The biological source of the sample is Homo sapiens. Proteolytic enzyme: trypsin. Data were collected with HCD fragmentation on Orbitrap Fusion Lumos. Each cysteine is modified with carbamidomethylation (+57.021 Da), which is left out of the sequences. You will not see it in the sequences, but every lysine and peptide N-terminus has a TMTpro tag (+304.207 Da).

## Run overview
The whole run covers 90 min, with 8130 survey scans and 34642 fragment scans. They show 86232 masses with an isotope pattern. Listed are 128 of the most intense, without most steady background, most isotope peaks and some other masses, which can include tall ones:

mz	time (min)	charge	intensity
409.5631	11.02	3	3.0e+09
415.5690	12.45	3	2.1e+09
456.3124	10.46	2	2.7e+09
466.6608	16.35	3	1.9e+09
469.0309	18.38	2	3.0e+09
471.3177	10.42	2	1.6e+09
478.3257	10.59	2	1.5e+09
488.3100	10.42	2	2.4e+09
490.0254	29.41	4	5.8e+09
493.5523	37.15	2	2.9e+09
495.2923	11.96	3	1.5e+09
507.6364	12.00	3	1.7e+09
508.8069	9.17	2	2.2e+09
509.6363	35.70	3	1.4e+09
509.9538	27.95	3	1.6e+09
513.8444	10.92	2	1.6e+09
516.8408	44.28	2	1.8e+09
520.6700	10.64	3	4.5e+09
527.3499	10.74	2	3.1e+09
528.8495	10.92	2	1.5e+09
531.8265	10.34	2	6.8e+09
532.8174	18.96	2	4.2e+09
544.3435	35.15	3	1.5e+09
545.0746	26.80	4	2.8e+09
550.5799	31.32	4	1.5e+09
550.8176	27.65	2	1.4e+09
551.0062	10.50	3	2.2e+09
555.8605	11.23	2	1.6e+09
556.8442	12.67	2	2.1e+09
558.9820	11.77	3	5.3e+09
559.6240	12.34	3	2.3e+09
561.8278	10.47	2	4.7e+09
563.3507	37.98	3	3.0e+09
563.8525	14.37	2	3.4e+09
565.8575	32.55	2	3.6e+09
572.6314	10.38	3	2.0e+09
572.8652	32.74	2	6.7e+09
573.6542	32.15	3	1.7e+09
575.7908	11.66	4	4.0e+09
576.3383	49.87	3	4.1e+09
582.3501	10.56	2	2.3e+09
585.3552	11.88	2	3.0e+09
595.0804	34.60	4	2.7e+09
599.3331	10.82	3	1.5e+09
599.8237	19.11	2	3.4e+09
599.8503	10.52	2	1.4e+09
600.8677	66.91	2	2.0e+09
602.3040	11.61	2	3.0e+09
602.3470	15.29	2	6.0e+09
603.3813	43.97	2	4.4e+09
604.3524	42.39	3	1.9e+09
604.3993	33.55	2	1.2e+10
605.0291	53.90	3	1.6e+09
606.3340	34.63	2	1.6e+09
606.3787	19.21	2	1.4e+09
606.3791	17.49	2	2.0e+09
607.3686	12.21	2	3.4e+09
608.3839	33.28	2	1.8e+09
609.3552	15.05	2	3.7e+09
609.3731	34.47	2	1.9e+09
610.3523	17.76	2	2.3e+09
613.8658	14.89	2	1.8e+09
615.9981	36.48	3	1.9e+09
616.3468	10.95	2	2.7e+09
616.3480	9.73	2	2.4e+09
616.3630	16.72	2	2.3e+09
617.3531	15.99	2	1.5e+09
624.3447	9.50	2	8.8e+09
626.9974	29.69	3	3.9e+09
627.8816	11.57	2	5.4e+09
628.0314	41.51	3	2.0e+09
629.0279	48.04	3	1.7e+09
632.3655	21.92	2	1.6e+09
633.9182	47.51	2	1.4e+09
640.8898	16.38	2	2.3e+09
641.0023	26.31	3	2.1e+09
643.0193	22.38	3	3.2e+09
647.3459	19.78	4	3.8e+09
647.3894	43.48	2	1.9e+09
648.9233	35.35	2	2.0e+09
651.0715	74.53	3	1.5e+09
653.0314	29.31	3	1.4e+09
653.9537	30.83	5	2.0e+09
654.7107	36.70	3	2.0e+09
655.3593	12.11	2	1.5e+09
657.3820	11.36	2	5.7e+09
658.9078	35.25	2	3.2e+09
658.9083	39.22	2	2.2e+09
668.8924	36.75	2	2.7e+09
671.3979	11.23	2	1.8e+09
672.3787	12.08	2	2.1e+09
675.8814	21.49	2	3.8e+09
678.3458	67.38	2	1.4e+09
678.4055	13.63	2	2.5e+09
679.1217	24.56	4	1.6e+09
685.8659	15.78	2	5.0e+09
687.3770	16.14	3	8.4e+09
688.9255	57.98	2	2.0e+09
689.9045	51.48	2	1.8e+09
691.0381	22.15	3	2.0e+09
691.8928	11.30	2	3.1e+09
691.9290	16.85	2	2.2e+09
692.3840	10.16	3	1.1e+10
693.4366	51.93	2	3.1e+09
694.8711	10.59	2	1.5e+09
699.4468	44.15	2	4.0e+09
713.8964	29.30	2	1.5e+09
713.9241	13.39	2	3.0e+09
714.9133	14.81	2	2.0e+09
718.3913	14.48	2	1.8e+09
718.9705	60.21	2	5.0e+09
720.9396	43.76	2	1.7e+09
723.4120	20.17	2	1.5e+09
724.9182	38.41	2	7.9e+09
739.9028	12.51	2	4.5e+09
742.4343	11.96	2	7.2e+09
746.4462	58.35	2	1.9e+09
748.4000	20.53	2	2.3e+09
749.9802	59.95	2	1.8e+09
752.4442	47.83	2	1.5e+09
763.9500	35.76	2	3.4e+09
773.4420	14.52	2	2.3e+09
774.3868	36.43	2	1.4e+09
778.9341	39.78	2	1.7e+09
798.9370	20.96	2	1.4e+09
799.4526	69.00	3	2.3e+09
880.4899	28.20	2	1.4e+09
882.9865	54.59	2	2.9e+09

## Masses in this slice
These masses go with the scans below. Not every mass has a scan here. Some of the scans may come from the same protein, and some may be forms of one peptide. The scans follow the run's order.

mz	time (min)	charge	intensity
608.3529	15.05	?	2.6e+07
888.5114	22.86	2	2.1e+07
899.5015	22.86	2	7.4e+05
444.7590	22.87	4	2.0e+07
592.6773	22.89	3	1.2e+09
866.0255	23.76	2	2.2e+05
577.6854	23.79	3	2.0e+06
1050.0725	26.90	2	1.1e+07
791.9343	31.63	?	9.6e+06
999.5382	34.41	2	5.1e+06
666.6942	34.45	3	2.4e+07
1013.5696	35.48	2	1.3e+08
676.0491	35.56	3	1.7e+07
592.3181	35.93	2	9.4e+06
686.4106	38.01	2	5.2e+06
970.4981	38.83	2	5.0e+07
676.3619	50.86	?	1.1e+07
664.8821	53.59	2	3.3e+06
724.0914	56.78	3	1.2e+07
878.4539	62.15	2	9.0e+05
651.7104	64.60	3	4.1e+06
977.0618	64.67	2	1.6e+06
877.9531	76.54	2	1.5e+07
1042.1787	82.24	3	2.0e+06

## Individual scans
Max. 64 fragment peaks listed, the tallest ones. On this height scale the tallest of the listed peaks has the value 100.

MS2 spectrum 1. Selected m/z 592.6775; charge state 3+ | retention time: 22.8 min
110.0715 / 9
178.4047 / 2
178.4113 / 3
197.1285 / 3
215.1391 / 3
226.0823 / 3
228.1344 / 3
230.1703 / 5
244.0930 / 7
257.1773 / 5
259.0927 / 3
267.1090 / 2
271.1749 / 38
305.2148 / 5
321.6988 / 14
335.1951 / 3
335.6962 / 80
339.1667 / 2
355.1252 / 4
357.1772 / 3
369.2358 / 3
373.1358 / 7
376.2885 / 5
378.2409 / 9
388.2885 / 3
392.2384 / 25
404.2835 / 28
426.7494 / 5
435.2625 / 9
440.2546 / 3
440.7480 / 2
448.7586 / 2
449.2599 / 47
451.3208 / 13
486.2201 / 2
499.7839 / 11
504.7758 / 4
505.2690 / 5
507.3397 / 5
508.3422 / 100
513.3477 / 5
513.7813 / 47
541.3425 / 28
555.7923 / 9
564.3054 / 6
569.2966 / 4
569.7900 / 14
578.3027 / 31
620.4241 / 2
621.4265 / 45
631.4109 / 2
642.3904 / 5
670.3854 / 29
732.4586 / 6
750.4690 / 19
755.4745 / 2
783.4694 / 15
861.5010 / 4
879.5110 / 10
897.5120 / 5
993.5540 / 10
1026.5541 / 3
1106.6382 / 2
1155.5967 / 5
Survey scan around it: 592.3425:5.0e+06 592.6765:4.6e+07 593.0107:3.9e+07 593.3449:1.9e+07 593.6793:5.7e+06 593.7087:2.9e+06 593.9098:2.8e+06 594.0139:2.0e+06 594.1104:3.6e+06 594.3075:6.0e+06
Proposed sequence: VHELNEEIGK
Match probability: 99%
Other possibilities: nothing close
Protein: Putative RNA-binding protein Luc7-like 2 (LUC7L2, Q9Y383) (or a close relative)
Peak assignments:
* 451.3208 = y1
* 508.3422 = y2
* 621.4265 = y3
* 750.4690 = y4
* 879.5110 = y5
* 440.2546 = y5^2+
* 993.5540 = y6
* 1106.6382 = y7
* 404.2835 = b1
* 541.3425 = b2
* 271.1749 = b2^2+
* 670.3854 = b3
* 335.6962 = b3^2+
* 783.4694 = b4
* 392.2384 = b4^2+
* 897.5120 = b5
* 449.2599 = b5^2+
* 1026.5541 = b6
* 513.7813 = b6^2+
* 1155.5967 = b7
* 578.3027 = b7^2+
* 732.4586 = y4-H2O
* 861.5010 = y5-H2O
* 440.7480 = b5-NH3^2+
* 504.7758 = b6-H2O^2+
* 505.2690 = b6-NH3^2+
* 569.2966 = b7-H2O^2+
* 569.7900 = b7-NH3^2+
* 376.2885 = a1
* 513.3477 = a2
* 642.3904 = a3
* 755.4745 = a4
* 226.0823 = internal NE-H2O
* 228.1344 = internal LN
* 244.0930 = internal NE
* 259.0927 = internal EE
* 267.1090 = internal HE
* 339.1667 = internal ELN-H2O
* 355.1252 = internal NEE-H2O
* 357.1772 = internal ELN
* 373.1358 = internal NEE
* 486.2201 = internal ELNE
* 110.0715 = Imm-H
* 305.2148 = intact tag

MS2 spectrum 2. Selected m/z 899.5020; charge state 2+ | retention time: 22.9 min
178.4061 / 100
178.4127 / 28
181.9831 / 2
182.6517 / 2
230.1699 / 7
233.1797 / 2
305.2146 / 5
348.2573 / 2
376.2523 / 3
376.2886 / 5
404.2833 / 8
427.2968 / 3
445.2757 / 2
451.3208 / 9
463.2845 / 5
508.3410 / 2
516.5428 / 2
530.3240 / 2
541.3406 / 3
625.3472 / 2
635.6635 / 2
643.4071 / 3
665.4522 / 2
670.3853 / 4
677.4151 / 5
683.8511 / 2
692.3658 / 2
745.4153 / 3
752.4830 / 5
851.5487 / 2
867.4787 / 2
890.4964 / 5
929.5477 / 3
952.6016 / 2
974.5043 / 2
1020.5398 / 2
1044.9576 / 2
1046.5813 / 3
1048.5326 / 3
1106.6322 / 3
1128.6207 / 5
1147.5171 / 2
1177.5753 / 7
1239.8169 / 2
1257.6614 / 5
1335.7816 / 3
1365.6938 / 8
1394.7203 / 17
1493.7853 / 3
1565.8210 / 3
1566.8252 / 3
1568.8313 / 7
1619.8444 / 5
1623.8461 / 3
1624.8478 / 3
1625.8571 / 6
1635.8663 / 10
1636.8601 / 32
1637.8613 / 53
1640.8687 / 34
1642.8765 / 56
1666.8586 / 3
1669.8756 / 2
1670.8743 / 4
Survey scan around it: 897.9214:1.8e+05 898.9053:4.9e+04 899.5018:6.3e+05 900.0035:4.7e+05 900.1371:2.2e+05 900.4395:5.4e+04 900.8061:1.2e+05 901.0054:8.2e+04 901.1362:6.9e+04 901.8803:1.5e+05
Proposed sequence: VHELNEEIGK with a sodium ion in place of a proton (+21.982 Da) (unlocalised)
Match probability: 40%
Other possibilities: nothing close
Protein: Putative RNA-binding protein Luc7-like 2 (LUC7L2, Q9Y383) (or a close relative), if the peptide is right
Peak assignments:
* 451.3208 = y1
* 508.3410 = y2
* 1128.6207 = y7
* 1257.6614 = y8
* 1394.7203 = y9
* 404.2833 = b1
* 541.3406 = b2
* 670.3853 = b3
* 1048.5326 = b6
* 1177.5753 = b7
* 376.2886 = a1
* 1020.5398 = a6
* 890.4964 = prec-H2O^2+
* 305.2146 = intact tag

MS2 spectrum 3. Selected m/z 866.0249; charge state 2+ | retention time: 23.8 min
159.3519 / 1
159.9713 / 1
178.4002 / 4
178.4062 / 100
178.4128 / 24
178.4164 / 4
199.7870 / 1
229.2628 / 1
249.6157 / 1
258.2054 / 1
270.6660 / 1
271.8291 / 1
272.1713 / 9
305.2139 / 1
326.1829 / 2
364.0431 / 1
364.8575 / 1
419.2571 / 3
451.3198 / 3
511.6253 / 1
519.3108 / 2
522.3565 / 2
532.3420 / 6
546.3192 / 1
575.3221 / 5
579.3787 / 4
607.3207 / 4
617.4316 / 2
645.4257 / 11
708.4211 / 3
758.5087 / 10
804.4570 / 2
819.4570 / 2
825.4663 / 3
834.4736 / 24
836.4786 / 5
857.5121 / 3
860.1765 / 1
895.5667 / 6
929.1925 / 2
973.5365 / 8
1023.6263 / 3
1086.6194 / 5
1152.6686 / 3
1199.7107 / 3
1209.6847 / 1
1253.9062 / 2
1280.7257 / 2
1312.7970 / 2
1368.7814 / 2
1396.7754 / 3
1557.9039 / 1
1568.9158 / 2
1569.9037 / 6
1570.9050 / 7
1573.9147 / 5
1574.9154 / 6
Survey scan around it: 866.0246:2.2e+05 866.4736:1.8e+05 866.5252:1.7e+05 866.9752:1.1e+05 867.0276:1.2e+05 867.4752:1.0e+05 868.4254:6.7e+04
Proposed sequence: NLLLHQEGAK
Match probability: 99%
Other possibilities: nothing close
Protein: Catenin beta-1 (CTNNB1, P35222)
Peak assignments:
* 451.3198 = y1
* 522.3565 = y2
* 579.3787 = y3
* 708.4211 = y4
* 836.4786 = y5
* 973.5365 = y6
* 1086.6194 = y7
* 1199.7107 = y8
* 1312.7970 = y9
* 419.2571 = b1
* 532.3420 = b2
* 645.4257 = b3
* 758.5087 = b4
* 895.5667 = b5
* 1023.6263 = b6
* 1152.6686 = b7
* 1209.6847 = b8
* 1280.7257 = b9
* 819.4570 = y5-NH3
* 617.4316 = a3
* 857.5121 = prec-NH3^2+
* 305.2139 = intact tag

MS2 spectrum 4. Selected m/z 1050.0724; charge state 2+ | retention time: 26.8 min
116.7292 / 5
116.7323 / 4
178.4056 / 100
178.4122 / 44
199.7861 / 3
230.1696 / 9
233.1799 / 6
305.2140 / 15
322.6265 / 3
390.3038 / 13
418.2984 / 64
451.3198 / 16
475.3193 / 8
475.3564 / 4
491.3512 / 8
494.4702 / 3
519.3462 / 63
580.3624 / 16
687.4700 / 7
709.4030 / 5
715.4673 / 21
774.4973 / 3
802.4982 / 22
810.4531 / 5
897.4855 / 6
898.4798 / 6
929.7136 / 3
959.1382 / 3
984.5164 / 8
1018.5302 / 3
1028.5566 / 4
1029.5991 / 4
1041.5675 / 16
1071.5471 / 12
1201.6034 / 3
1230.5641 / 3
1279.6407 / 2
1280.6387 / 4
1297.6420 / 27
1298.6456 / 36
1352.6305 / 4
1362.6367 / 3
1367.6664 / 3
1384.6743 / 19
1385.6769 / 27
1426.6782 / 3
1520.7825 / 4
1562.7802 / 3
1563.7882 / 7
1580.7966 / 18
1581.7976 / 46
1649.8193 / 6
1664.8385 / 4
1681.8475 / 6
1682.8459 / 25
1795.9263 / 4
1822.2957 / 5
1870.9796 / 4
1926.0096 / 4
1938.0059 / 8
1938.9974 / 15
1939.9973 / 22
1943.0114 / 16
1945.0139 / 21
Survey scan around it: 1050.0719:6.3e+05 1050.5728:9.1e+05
Proposed sequence: LTPVSPESSSTEEK
Match probability: 99%
Other possibilities: nothing close
Protein: Sequestosome-1 (SQSTM1, Q13501)
Peak assignments:
* 451.3198 = y1
* 580.3624 = y2
* 709.4030 = y3
* 810.4531 = y4
* 897.4855 = y5
* 984.5164 = y6
* 1071.5471 = y7
* 1297.6420 = y9
* 1384.6743 = y10
* 1580.7966 = y12
* 1681.8475 = y13
* 418.2984 = b1
* 519.3462 = b2
* 715.4673 = b4
* 802.4982 = b5
* 1279.6407 = y9-H2O
* 1562.7802 = y12-H2O
* 390.3038 = a1
* 491.3512 = a2
* 687.4700 = a4
* 1041.5675 = prec-NH3^2+
* 305.2140 = intact tag
* 1280.6387 = y9-H2O isotope
* 1298.6456 = y9 isotope
* 1385.6769 = y10 isotope

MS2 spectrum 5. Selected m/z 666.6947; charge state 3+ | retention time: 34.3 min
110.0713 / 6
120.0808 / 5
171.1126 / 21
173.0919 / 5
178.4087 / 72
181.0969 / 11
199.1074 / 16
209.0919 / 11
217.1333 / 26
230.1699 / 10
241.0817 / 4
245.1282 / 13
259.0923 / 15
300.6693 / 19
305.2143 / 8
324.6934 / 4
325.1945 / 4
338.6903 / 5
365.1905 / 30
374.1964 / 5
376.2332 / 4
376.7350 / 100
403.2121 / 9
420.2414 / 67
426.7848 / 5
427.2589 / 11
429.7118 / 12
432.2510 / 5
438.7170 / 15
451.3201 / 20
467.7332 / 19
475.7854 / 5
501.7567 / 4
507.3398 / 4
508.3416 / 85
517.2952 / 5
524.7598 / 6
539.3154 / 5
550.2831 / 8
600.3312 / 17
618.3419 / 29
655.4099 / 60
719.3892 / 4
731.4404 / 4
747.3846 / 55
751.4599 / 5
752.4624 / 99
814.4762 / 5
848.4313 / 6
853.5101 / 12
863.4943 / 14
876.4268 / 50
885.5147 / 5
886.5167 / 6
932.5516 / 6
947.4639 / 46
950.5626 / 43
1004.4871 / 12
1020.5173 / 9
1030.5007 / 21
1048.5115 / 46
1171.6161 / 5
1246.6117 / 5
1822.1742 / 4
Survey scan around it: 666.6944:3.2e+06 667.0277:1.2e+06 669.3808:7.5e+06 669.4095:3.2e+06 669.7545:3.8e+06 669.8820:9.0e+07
Proposed sequence: DPTEEATPTPFGK
Match probability: 99%
Other possibilities: nothing close
Protein: Rab3 GTPase-activating protein non-catalytic subunit (RAB3GAP2, Q9H2M9)
Peak assignments:
* 451.3201 = y1
* 508.3416 = y2
* 655.4099 = y3
* 752.4624 = y4
* 376.7350 = y4^2+
* 853.5101 = y5
* 427.2589 = y5^2+
* 950.5626 = y6
* 475.7854 = y6^2+
* 420.2414 = b1
* 517.2952 = b2
* 618.3419 = b3
* 747.3846 = b4
* 876.4268 = b5
* 947.4639 = b6
* 1048.5115 = b7
* 1246.6117 = b9
* 932.5516 = y6-H2O
* 600.3312 = b3-H2O
* 1030.5007 = b7-H2O
* 719.3892 = a4
* 848.4313 = a5
* 1020.5173 = a7
* 171.1126 = internal PT-CO
* 173.0919 = internal AT
* 181.0969 = internal PT-H2O
* 199.1074 = internal PT
* 217.1333 = internal PF-CO
* 241.0817 = internal EE-H2O
* 245.1282 = internal PF
* 259.0923 = internal EE
* 120.0808 = Imm-F
* 305.2143 = intact tag

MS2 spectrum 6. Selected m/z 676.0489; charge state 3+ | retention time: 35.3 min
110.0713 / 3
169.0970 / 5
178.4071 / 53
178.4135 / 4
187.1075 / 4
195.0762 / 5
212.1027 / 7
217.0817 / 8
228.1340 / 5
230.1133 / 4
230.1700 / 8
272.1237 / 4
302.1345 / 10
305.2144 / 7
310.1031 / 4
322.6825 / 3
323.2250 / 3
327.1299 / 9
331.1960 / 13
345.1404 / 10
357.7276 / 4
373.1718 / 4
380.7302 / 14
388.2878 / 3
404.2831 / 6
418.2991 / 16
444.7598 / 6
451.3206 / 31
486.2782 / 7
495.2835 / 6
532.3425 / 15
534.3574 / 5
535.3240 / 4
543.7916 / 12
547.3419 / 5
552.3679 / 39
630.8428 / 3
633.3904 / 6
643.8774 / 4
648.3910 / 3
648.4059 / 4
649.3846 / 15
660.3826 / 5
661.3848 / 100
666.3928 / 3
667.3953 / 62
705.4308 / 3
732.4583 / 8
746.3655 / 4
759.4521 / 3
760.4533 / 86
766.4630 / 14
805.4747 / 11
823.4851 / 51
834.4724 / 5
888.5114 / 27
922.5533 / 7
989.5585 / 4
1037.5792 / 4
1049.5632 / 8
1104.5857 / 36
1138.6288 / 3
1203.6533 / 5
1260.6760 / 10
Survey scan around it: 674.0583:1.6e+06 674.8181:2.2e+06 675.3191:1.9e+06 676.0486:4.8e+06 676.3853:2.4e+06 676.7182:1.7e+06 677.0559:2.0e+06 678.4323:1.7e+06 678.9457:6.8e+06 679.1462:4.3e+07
Proposed sequence: INEVQTDVGVDTK
Match probability: 99%
Other possibilities: nothing close
Protein: Twinfilin-1 (TWF1, Q12792)
Peak assignments:
* 451.3206 = y1
* 552.3679 = y2
* 667.3953 = y3
* 766.4630 = y4
* 823.4851 = y5
* 922.5533 = y6
* 1037.5792 = y7
* 1138.6288 = y8
* 418.2991 = b1
* 532.3425 = b2
* 661.3848 = b3
* 760.4533 = b4
* 888.5114 = b5
* 989.5585 = b6
* 1104.5857 = b7
* 1203.6533 = b8
* 1260.6760 = b9
* 534.3574 = y2-H2O
* 649.3846 = y3-H2O
* 805.4747 = y5-H2O
* 633.3904 = a3
* 732.4583 = a4
* 212.1027 = internal QT-H2O
* 217.0817 = internal TD
* 228.1340 = internal VQ
* 230.1133 = internal QT
* 272.1237 = internal DVG
* 327.1299 = internal QTD-H2O
* 345.1404 = internal QTD
* 373.1718 = internal TDVG
* 305.2144 = intact tag

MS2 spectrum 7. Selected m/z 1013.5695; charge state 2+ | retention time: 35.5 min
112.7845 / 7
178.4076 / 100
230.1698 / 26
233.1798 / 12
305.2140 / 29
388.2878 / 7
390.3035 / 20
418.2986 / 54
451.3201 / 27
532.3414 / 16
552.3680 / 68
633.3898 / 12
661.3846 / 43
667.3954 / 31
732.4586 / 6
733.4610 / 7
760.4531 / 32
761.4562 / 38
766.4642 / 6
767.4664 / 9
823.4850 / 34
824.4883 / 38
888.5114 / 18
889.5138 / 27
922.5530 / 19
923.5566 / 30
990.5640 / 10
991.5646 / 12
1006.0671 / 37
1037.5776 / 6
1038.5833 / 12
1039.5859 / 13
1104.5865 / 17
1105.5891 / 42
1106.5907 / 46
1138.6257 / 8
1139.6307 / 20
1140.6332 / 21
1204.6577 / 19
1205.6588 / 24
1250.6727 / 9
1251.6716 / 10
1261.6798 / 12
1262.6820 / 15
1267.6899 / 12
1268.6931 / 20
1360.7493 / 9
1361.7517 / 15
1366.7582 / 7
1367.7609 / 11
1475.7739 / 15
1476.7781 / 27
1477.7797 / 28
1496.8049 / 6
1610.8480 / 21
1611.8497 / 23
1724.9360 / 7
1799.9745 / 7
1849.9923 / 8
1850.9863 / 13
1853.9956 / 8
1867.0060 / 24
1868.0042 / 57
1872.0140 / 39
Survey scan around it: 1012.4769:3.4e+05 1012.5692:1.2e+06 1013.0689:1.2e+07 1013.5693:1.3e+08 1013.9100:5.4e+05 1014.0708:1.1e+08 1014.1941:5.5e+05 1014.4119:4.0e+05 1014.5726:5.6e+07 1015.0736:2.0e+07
Same neutral mass as scan 6, at another charge and at about the same time. The peaks in common include scan 6's y1, y2, y3, y4, y5, y6, y7 and y8.
Proposed sequence: INEVQTDVGVDTK
Match probability: 99%
Other possibilities: nothing close
Protein: Twinfilin-1 (TWF1, Q12792)
Peak assignments:
* 451.3201 = y1
* 552.3680 = y2
* 667.3954 = y3
* 766.4642 = y4
* 823.4850 = y5
* 922.5530 = y6
* 1037.5776 = y7
* 1138.6257 = y8
* 418.2986 = b1
* 532.3414 = b2
* 661.3846 = b3
* 760.4531 = b4
* 888.5114 = b5
* 1104.5865 = b7
* 1476.7781 = y11-H2O
* 1477.7797 = y11-NH3
* 390.3035 = a1
* 633.3898 = a3
* 732.4586 = a4
* 305.2140 = intact tag

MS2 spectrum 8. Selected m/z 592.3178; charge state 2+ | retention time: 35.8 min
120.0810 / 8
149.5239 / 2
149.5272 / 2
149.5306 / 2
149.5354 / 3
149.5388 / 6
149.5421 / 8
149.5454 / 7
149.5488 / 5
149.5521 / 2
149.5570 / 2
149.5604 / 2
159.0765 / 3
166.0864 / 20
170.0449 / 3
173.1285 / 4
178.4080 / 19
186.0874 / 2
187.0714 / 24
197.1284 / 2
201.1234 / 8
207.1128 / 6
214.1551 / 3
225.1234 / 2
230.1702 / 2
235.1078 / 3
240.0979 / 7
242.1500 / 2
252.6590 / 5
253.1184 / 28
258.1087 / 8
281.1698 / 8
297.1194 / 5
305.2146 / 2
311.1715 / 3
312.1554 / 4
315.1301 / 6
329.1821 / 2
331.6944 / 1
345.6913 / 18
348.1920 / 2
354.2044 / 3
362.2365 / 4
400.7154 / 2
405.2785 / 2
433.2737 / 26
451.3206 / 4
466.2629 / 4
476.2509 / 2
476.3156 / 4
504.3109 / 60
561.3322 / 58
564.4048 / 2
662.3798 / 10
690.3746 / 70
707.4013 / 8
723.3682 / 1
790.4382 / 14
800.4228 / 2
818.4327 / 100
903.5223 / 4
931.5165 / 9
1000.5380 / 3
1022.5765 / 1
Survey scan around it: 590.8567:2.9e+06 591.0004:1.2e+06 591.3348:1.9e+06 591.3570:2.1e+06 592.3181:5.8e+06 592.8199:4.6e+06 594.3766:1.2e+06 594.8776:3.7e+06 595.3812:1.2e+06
Proposed sequence: GAAGEQLSF
Match probability: 99%
Other possibilities: nothing close
Protein: Dynactin subunit 1 (DCTN1, Q14203)
Peak assignments:
* 166.0864 = y1
* 253.1184 = y2
* 362.2365 = b1
* 433.2737 = b2
* 504.3109 = b3
* 561.3322 = b4
* 690.3746 = b5
* 818.4327 = b6
* 931.5165 = b7
* 235.1078 = y2-H2O
* 348.1920 = y3-H2O
* 476.2509 = y4-H2O
* 800.4228 = b6-H2O
* 1000.5380 = b8-H2O
* 405.2785 = a2
* 476.3156 = a3
* 662.3798 = a5
* 790.4382 = a6
* 903.5223 = a7
* 159.0765 = internal GE-CO
* 173.1285 = internal LS-CO
* 187.0714 = internal GE
* 201.1234 = internal LS
* 214.1551 = internal QL-CO
* 240.0979 = internal EQ-H2O
* 242.1500 = internal QL
* 258.1087 = internal EQ
* 297.1194 = internal GEQ-H2O
* 311.1715 = internal QLS-H2O
* 315.1301 = internal GEQ
* 329.1821 = internal QLS
* 120.0810 = Imm-F
* 305.2146 = intact tag

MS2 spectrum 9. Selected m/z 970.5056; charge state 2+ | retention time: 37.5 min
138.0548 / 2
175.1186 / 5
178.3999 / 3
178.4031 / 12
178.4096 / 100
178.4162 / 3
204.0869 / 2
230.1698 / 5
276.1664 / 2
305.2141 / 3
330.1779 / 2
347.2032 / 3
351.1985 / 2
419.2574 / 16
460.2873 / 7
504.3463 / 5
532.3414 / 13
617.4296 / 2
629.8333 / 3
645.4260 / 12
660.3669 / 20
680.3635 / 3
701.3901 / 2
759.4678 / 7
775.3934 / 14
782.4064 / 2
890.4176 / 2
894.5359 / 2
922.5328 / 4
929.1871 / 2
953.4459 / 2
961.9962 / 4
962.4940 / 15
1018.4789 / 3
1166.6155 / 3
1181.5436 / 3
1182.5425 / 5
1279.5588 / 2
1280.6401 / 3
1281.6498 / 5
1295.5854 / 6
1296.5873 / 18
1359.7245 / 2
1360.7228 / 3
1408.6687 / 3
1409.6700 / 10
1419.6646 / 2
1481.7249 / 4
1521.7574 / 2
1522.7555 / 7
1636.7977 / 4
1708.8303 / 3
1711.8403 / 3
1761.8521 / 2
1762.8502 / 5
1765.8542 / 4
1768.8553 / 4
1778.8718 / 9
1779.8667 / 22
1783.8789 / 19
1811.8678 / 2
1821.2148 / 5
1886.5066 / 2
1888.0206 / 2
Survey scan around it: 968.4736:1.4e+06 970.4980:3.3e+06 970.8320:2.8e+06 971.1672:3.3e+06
Proposed sequence: NLINYQDDAELATR
Match probability: 99%
Other possibilities: nothing close
Protein: Catenin beta-1 (CTNNB1, P35222)
Peak assignments:
* 175.1186 = y1
* 276.1664 = y2
* 347.2032 = y3
* 460.2873 = y4
* 660.3669 = y6
* 775.3934 = y7
* 890.4176 = y8
* 1018.4789 = y9
* 1181.5436 = y10
* 1295.5854 = y11
* 1408.6687 = y12
* 1521.7574 = y13
* 419.2574 = b1
* 532.3414 = b2
* 645.4260 = b3
* 759.4678 = b4
* 922.5328 = b5
* 1280.6401 = b8
* 330.1779 = y3-NH3
* 504.3463 = a2
* 617.4296 = a3
* 894.5359 = a5
* 961.9962 = prec-NH3^2+
* 305.2141 = intact tag

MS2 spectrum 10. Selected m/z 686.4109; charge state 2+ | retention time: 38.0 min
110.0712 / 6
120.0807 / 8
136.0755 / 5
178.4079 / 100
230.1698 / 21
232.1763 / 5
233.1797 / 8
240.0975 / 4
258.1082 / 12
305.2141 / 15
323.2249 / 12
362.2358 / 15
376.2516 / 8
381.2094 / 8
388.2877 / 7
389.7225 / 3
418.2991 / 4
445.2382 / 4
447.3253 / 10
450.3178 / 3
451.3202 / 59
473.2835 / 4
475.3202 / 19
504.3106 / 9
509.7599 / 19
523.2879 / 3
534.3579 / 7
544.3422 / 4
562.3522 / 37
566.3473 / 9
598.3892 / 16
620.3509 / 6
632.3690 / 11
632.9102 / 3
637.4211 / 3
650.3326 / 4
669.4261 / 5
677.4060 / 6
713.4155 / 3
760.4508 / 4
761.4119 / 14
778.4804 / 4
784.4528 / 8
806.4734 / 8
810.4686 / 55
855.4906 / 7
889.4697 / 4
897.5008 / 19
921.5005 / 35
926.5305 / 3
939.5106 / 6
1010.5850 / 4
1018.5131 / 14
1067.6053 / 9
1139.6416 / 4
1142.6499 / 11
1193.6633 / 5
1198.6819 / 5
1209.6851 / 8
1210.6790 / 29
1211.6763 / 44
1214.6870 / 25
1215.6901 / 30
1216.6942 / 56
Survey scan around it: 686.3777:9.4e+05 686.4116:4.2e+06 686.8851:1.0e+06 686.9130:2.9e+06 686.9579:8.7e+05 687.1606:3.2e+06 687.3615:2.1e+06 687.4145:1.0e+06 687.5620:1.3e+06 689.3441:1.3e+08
Proposed sequence: GLSPFDK
Match probability: 99%
Other possibilities: nothing close
Protein: Coiled-coil domain-containing protein 93 (CCDC93, Q567U6)
Peak assignments:
* 451.3202 = y1
* 566.3473 = y2
* 713.4155 = y3
* 810.4686 = y4
* 897.5008 = y5
* 1010.5850 = y6
* 362.2358 = b1
* 475.3202 = b2
* 562.3522 = b3
* 806.4734 = b5
* 921.5005 = b6
* 544.3422 = b3-H2O
* 447.3253 = a2
* 534.3579 = a3
* 778.4804 = a5
* 677.4060 = prec-H2O^2+
* 120.0807 = Imm-F
* 305.2141 = intact tag

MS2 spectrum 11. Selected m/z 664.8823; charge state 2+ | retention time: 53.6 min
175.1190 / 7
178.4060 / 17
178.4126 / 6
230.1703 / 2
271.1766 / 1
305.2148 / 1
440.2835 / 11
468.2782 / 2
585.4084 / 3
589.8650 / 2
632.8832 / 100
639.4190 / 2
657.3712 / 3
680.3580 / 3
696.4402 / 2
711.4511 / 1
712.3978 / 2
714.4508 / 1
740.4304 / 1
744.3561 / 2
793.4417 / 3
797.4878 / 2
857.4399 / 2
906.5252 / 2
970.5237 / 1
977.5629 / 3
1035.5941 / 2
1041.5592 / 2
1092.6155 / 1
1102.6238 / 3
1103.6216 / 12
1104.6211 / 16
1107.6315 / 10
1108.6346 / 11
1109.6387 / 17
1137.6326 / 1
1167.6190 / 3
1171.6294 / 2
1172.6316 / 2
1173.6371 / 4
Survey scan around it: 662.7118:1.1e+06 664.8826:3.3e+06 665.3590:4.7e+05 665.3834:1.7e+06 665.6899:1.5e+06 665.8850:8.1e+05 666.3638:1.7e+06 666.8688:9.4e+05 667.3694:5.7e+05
Proposed sequence: YM[Oxidation]ELLALR
Match probability: 90%
Other possibilities: nothing close
Protein: Myotubularin (MTM1, Q13496)
Peak assignments:
* 175.1190 = y1
* 585.4084 = y5
* 714.4508 = y6
* 468.2782 = b1
* 744.3561 = b3
* 857.4399 = b4
* 970.5237 = b5
* 1041.5592 = b6
* 271.1766 = y2-NH3
* 696.4402 = y6-H2O
* 797.4878 = y7-CH4SO
* 680.3580 = b3-CH4SO
* 793.4417 = b4-CH4SO
* 906.5252 = b5-CH4SO
* 977.5629 = b6-CH4SO
* 440.2835 = a1
* 632.8832 = prec-CH4SO^2+
* 305.2148 = intact tag

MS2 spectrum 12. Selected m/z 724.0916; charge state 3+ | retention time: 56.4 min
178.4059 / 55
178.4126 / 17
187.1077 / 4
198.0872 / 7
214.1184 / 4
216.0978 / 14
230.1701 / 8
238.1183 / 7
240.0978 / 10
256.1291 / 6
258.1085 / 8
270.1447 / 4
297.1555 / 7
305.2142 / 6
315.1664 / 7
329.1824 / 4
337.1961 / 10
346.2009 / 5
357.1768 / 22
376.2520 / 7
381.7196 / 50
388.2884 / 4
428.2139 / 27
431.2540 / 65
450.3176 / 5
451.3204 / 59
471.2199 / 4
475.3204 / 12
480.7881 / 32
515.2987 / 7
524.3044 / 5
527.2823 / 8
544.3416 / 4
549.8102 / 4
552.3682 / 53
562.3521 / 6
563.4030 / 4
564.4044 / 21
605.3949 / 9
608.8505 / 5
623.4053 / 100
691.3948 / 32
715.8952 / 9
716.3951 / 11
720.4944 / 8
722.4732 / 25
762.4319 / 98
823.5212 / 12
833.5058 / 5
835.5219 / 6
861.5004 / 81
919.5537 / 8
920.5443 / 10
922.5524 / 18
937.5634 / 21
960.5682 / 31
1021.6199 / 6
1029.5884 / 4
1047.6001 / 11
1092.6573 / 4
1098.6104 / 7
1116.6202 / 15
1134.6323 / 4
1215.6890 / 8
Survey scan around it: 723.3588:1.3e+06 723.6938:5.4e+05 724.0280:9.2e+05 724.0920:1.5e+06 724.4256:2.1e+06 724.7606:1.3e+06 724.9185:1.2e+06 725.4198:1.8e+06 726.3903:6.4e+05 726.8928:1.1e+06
Proposed sequence: AVSEAVVSSVNTVATK
Match probability: 99%
Other possibilities: nothing close
Protein: Gamma-synuclein (SNCG, O76070)
Peak assignments:
* 451.3204 = y1
* 552.3682 = y2
* 623.4053 = y3
* 722.4732 = y4
* 823.5212 = y5
* 937.5634 = y6
* 376.2520 = b1
* 475.3204 = b2
* 562.3521 = b3
* 691.3948 = b4
* 762.4319 = b5
* 861.5004 = b6
* 960.5682 = b7
* 1047.6001 = b8
* 1134.6323 = b9
* 605.3949 = y3-H2O
* 919.5537 = y6-H2O
* 920.5443 = y6-NH3
* 544.3416 = b3-H2O
* 1029.5884 = b8-H2O
* 1116.6202 = b9-H2O
* 1215.6890 = b10-H2O
* 833.5058 = a6
* 187.1077 = internal VS
* 198.0872 = internal NT-H2O
* 214.1184 = internal VN
* 216.0978 = internal NT
* 297.1555 = internal VNT-H2O
* 315.1664 = internal VNT
* 305.2142 = intact tag

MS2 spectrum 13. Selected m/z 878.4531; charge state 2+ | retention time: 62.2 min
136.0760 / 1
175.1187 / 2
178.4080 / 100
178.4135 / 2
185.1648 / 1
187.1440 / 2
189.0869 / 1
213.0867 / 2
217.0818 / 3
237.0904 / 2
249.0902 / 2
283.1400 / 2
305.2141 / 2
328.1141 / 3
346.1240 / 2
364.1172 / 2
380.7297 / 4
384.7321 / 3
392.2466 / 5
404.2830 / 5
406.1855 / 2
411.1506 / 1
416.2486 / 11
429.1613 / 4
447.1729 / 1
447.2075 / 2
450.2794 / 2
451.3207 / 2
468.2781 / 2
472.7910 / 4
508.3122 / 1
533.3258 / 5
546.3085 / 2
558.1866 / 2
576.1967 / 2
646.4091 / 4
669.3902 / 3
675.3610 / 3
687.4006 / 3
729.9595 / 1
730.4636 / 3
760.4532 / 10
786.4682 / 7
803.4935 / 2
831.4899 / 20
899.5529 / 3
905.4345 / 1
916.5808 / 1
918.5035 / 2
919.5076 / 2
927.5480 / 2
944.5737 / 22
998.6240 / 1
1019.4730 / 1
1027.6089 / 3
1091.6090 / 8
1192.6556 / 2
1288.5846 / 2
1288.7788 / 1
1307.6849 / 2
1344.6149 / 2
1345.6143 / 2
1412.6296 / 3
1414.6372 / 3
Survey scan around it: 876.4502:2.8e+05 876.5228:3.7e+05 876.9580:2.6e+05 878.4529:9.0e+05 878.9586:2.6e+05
Proposed sequence: VELNALM[Oxidation]TDETIS
Match probability: 99%
Other possibilities: nothing close
Protein: Small COPII coat GTPase SAR1A (SAR1A, Q9NR31)
Peak assignments:
* 404.2830 = b1
* 533.3258 = b2
* 646.4091 = b3
* 760.4532 = b4
* 831.4899 = b5
* 944.5737 = b6
* 1091.6090 = b7
* 1192.6556 = b8
* 1307.6849 = b9
* 927.5480 = b6-NH3
* 1027.6089 = b7-CH4SO
* 803.4935 = a5
* 916.5808 = a6
* 328.1141 = internal TDE-H2O
* 346.1240 = internal TDE
* 364.1172 = internal M[Oxidation]TD
* 447.1729 = internal TDET
* 305.2141 = intact tag

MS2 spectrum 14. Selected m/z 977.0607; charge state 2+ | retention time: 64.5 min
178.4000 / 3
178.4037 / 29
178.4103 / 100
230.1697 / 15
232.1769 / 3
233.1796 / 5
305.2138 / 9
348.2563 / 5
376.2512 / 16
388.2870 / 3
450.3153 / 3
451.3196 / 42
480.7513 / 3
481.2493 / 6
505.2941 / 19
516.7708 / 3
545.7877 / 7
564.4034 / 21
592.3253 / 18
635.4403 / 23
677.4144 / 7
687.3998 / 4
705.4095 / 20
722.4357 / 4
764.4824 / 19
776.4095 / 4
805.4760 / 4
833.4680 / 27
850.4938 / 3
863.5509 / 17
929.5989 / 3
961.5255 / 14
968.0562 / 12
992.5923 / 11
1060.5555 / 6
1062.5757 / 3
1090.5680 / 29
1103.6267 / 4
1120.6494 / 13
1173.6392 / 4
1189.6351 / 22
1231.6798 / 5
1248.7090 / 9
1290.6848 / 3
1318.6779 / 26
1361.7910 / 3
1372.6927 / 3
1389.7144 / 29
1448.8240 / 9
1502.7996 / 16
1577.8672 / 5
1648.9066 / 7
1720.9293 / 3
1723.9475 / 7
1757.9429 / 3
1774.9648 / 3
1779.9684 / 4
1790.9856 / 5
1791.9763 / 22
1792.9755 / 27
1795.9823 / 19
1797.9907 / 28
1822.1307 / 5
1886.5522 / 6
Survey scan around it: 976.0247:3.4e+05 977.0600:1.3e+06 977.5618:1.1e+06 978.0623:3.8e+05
Proposed sequence: AESLQQEVEALK
Match probability: 99%
Other possibilities: nothing close
Protein: Dynactin subunit 1 (DCTN1, Q14203)
Peak assignments:
* 451.3196 = y1
* 564.4034 = y2
* 635.4403 = y3
* 764.4824 = y4
* 863.5509 = y5
* 992.5923 = y6
* 1120.6494 = y7
* 1248.7090 = y8
* 1361.7910 = y9
* 1448.8240 = y10
* 1577.8672 = y11
* 376.2512 = b1
* 505.2941 = b2
* 592.3253 = b3
* 705.4095 = b4
* 833.4680 = b5
* 961.5255 = b6
* 1090.5680 = b7
* 1189.6351 = b8
* 1318.6779 = b9
* 1389.7144 = b10
* 1502.7996 = b11
* 1103.6267 = y7-NH3
* 1231.6798 = y8-NH3
* 687.3998 = b4-H2O
* 1372.6927 = b10-NH3
* 348.2563 = a1
* 677.4144 = a4
* 805.4760 = a5
* 1062.5757 = a7
* 1290.6848 = a9
* 968.0562 = prec-H2O^2+
* 305.2138 = intact tag

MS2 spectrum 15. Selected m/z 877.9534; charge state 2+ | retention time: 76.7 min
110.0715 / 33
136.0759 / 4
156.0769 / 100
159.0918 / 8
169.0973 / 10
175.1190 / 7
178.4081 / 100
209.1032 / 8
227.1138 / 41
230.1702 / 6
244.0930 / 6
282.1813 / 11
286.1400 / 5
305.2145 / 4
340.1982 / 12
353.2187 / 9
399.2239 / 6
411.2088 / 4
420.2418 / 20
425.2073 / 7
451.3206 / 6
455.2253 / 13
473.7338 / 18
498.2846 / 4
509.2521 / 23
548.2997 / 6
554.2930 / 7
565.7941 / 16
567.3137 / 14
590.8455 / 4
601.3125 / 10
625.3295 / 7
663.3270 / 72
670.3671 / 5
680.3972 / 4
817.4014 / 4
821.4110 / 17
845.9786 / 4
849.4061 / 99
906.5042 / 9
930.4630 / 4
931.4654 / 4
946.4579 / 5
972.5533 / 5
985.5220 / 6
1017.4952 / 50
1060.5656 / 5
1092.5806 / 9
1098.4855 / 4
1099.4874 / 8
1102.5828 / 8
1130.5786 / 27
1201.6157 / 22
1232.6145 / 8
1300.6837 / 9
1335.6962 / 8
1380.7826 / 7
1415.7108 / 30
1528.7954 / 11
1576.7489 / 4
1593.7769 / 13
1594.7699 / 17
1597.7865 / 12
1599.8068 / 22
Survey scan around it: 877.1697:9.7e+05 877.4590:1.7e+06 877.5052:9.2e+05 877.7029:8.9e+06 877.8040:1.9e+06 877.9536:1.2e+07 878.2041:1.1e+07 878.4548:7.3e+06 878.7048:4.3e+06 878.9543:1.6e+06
Proposed sequence: DQDWPALAVDLAH
Match probability: 99%
Other possibilities: nothing close
Protein: Rab3 GTPase-activating protein non-catalytic subunit (RAB3GAP2, Q9H2M9)
Peak assignments:
* 156.0769 = y1
* 227.1138 = y2
* 340.1982 = y3
* 455.2253 = y4
* 554.2930 = y5
* 625.3295 = y6
* 906.5042 = y9
* 1092.5806 = y10
* 420.2418 = b1
* 548.2997 = b2
* 663.3270 = b3
* 849.4061 = b4
* 946.4579 = b5
* 1017.4952 = b6
* 1130.5786 = b7
* 1201.6157 = b8
* 1300.6837 = b9
* 1415.7108 = b10
* 1528.7954 = b11
* 209.1032 = y2-H2O
* 821.4110 = a4
* 1102.5828 = a7
* 169.0973 = internal PA
* 244.0930 = internal QD
* 282.1813 = internal PAL
* 286.1400 = internal AVD
* 353.2187 = internal PALA
* 399.2239 = internal LAVD
* 567.3137 = internal PALAVD
* 110.0715 = Imm-H
* 159.0918 = Imm-W
* 305.2145 = intact tag

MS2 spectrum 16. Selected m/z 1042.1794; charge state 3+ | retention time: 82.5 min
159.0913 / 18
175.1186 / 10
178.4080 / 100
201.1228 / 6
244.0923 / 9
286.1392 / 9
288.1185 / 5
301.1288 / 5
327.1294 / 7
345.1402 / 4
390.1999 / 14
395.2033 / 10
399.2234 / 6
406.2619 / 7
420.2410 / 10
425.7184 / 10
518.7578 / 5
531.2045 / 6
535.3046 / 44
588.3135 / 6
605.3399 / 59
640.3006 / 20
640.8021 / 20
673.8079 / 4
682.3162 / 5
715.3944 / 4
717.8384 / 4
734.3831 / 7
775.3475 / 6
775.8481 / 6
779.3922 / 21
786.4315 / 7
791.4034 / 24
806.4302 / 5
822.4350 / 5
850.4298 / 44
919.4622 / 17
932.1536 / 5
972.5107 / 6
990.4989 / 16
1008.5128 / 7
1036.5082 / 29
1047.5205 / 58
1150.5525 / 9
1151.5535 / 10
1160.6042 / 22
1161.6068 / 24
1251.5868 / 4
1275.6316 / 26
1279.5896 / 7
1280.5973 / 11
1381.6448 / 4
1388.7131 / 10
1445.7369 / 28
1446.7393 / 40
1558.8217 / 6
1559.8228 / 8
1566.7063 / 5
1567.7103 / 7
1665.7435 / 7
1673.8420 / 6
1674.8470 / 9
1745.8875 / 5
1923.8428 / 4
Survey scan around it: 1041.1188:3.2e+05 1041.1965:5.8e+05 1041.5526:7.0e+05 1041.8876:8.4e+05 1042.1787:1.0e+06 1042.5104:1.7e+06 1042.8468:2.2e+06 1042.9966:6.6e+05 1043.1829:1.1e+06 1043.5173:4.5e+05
Proposed sequence: TEPM[Oxidation]AWNETADLGLDIGAQGEPLGYR
Match probability: 99%
Other possibilities: nothing close
Protein: Catenin beta-1 (CTNNB1, P35222)
Peak assignments:
* 175.1186 = y1
* 395.2033 = y3
* 605.3399 = y5
* 734.3831 = y6
* 791.4034 = y7
* 919.4622 = y8
* 990.4989 = y9
* 1047.5205 = y10
* 1160.6042 = y11
* 1275.6316 = y12
* 1388.7131 = y13
* 1445.7369 = y14
* 1558.8217 = y15
* 1673.8420 = y16
* 406.2619 = b1
* 535.3046 = b2
* 779.3922 = b4
* 850.4298 = b5
* 1036.5082 = b6
* 1150.5525 = b7
* 1279.5896 = b8
* 1566.7063 = b11
* 588.3135 = y5-NH3
* 715.3944 = b4-CH4SO
* 786.4315 = b5-CH4SO
* 972.5107 = b6-CH4SO
* 822.4350 = a5
* 1008.5128 = a6
* 244.0923 = internal NE
* 286.1392 = internal DLG
* 288.1185 = internal TAD
* 301.1288 = internal WN
* 327.1294 = internal NET-H2O
* 345.1402 = internal NET
* 399.2234 = internal DLGL
* 159.0913 = Imm-W
* 1151.5535 = b7 isotope
* 1161.6068 = y11 isotope
* 1280.5973 = b8 isotope
* 1446.7393 = y14 isotope
* 1559.8228 = y15 isotope
* 1567.7103 = b11 isotope
* 1674.8470 = y16 isotope

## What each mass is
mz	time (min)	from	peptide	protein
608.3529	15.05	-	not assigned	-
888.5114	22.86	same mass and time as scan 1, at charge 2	VHELNEEIGK	LUC7L2 (or a close relative)
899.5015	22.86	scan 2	VHELNEEIGK and a sodium ion in place of a proton (+21.982 Da), position not fixed by the fragments (only a guess)	LUC7L2 (or a close relative), if the peptide is right
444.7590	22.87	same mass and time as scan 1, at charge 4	VHELNEEIGK	LUC7L2 (or a close relative)
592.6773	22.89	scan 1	VHELNEEIGK	LUC7L2 (or a close relative)
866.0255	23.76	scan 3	NLLLHQEGAK	CTNNB1
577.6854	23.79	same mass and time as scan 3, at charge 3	NLLLHQEGAK	CTNNB1
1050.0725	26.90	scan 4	LTPVSPESSSTEEK	SQSTM1
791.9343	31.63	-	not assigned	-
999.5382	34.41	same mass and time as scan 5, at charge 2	DPTEEATPTPFGK	RAB3GAP2
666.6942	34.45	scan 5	DPTEEATPTPFGK	RAB3GAP2
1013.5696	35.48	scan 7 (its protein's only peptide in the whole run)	INEVQTDVGVDTK	TWF1 (rests on one peptide)
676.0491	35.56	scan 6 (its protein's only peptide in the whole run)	INEVQTDVGVDTK	TWF1 (rests on one peptide)
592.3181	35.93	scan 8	GAAGEQLSF	DCTN1
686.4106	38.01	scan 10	GLSPFDK	CCDC93
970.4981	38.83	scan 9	NLINYQDDAELATR	CTNNB1
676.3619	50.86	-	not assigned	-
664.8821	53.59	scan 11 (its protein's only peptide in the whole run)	YM[Oxidation]ELLALR	MTM1 (rests on one peptide)
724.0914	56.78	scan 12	AVSEAVVSSVNTVATK	SNCG
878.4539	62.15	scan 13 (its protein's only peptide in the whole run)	VELNALM[Oxidation]TDETIS	SAR1A (rests on one peptide)
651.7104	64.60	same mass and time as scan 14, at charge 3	AESLQQEVEALK	DCTN1
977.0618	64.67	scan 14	AESLQQEVEALK	DCTN1
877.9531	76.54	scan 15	DQDWPALAVDLAH	RAB3GAP2
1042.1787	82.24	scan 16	TEPM[Oxidation]AWNETADLGLDIGAQGEPLGYR	CTNNB1

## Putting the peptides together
- Scans 3, 9 and 16: 3 peptides of Catenin beta-1 (CTNNB1, P35222). These scans cover residues 138-151, 261-270 and 685-710 of its 781 residues.
- Scans 5 and 15: 2 peptides of Rab3 GTPase-activating protein non-catalytic subunit (RAB3GAP2, Q9H2M9). These scans cover residues 1236-1261 of its 1393 residues.
- Scans 8 and 14: 2 peptides of Dynactin subunit 1 (DCTN1, Q14203). These scans cover residues 318-329 and 644-652 of its 1278 residues.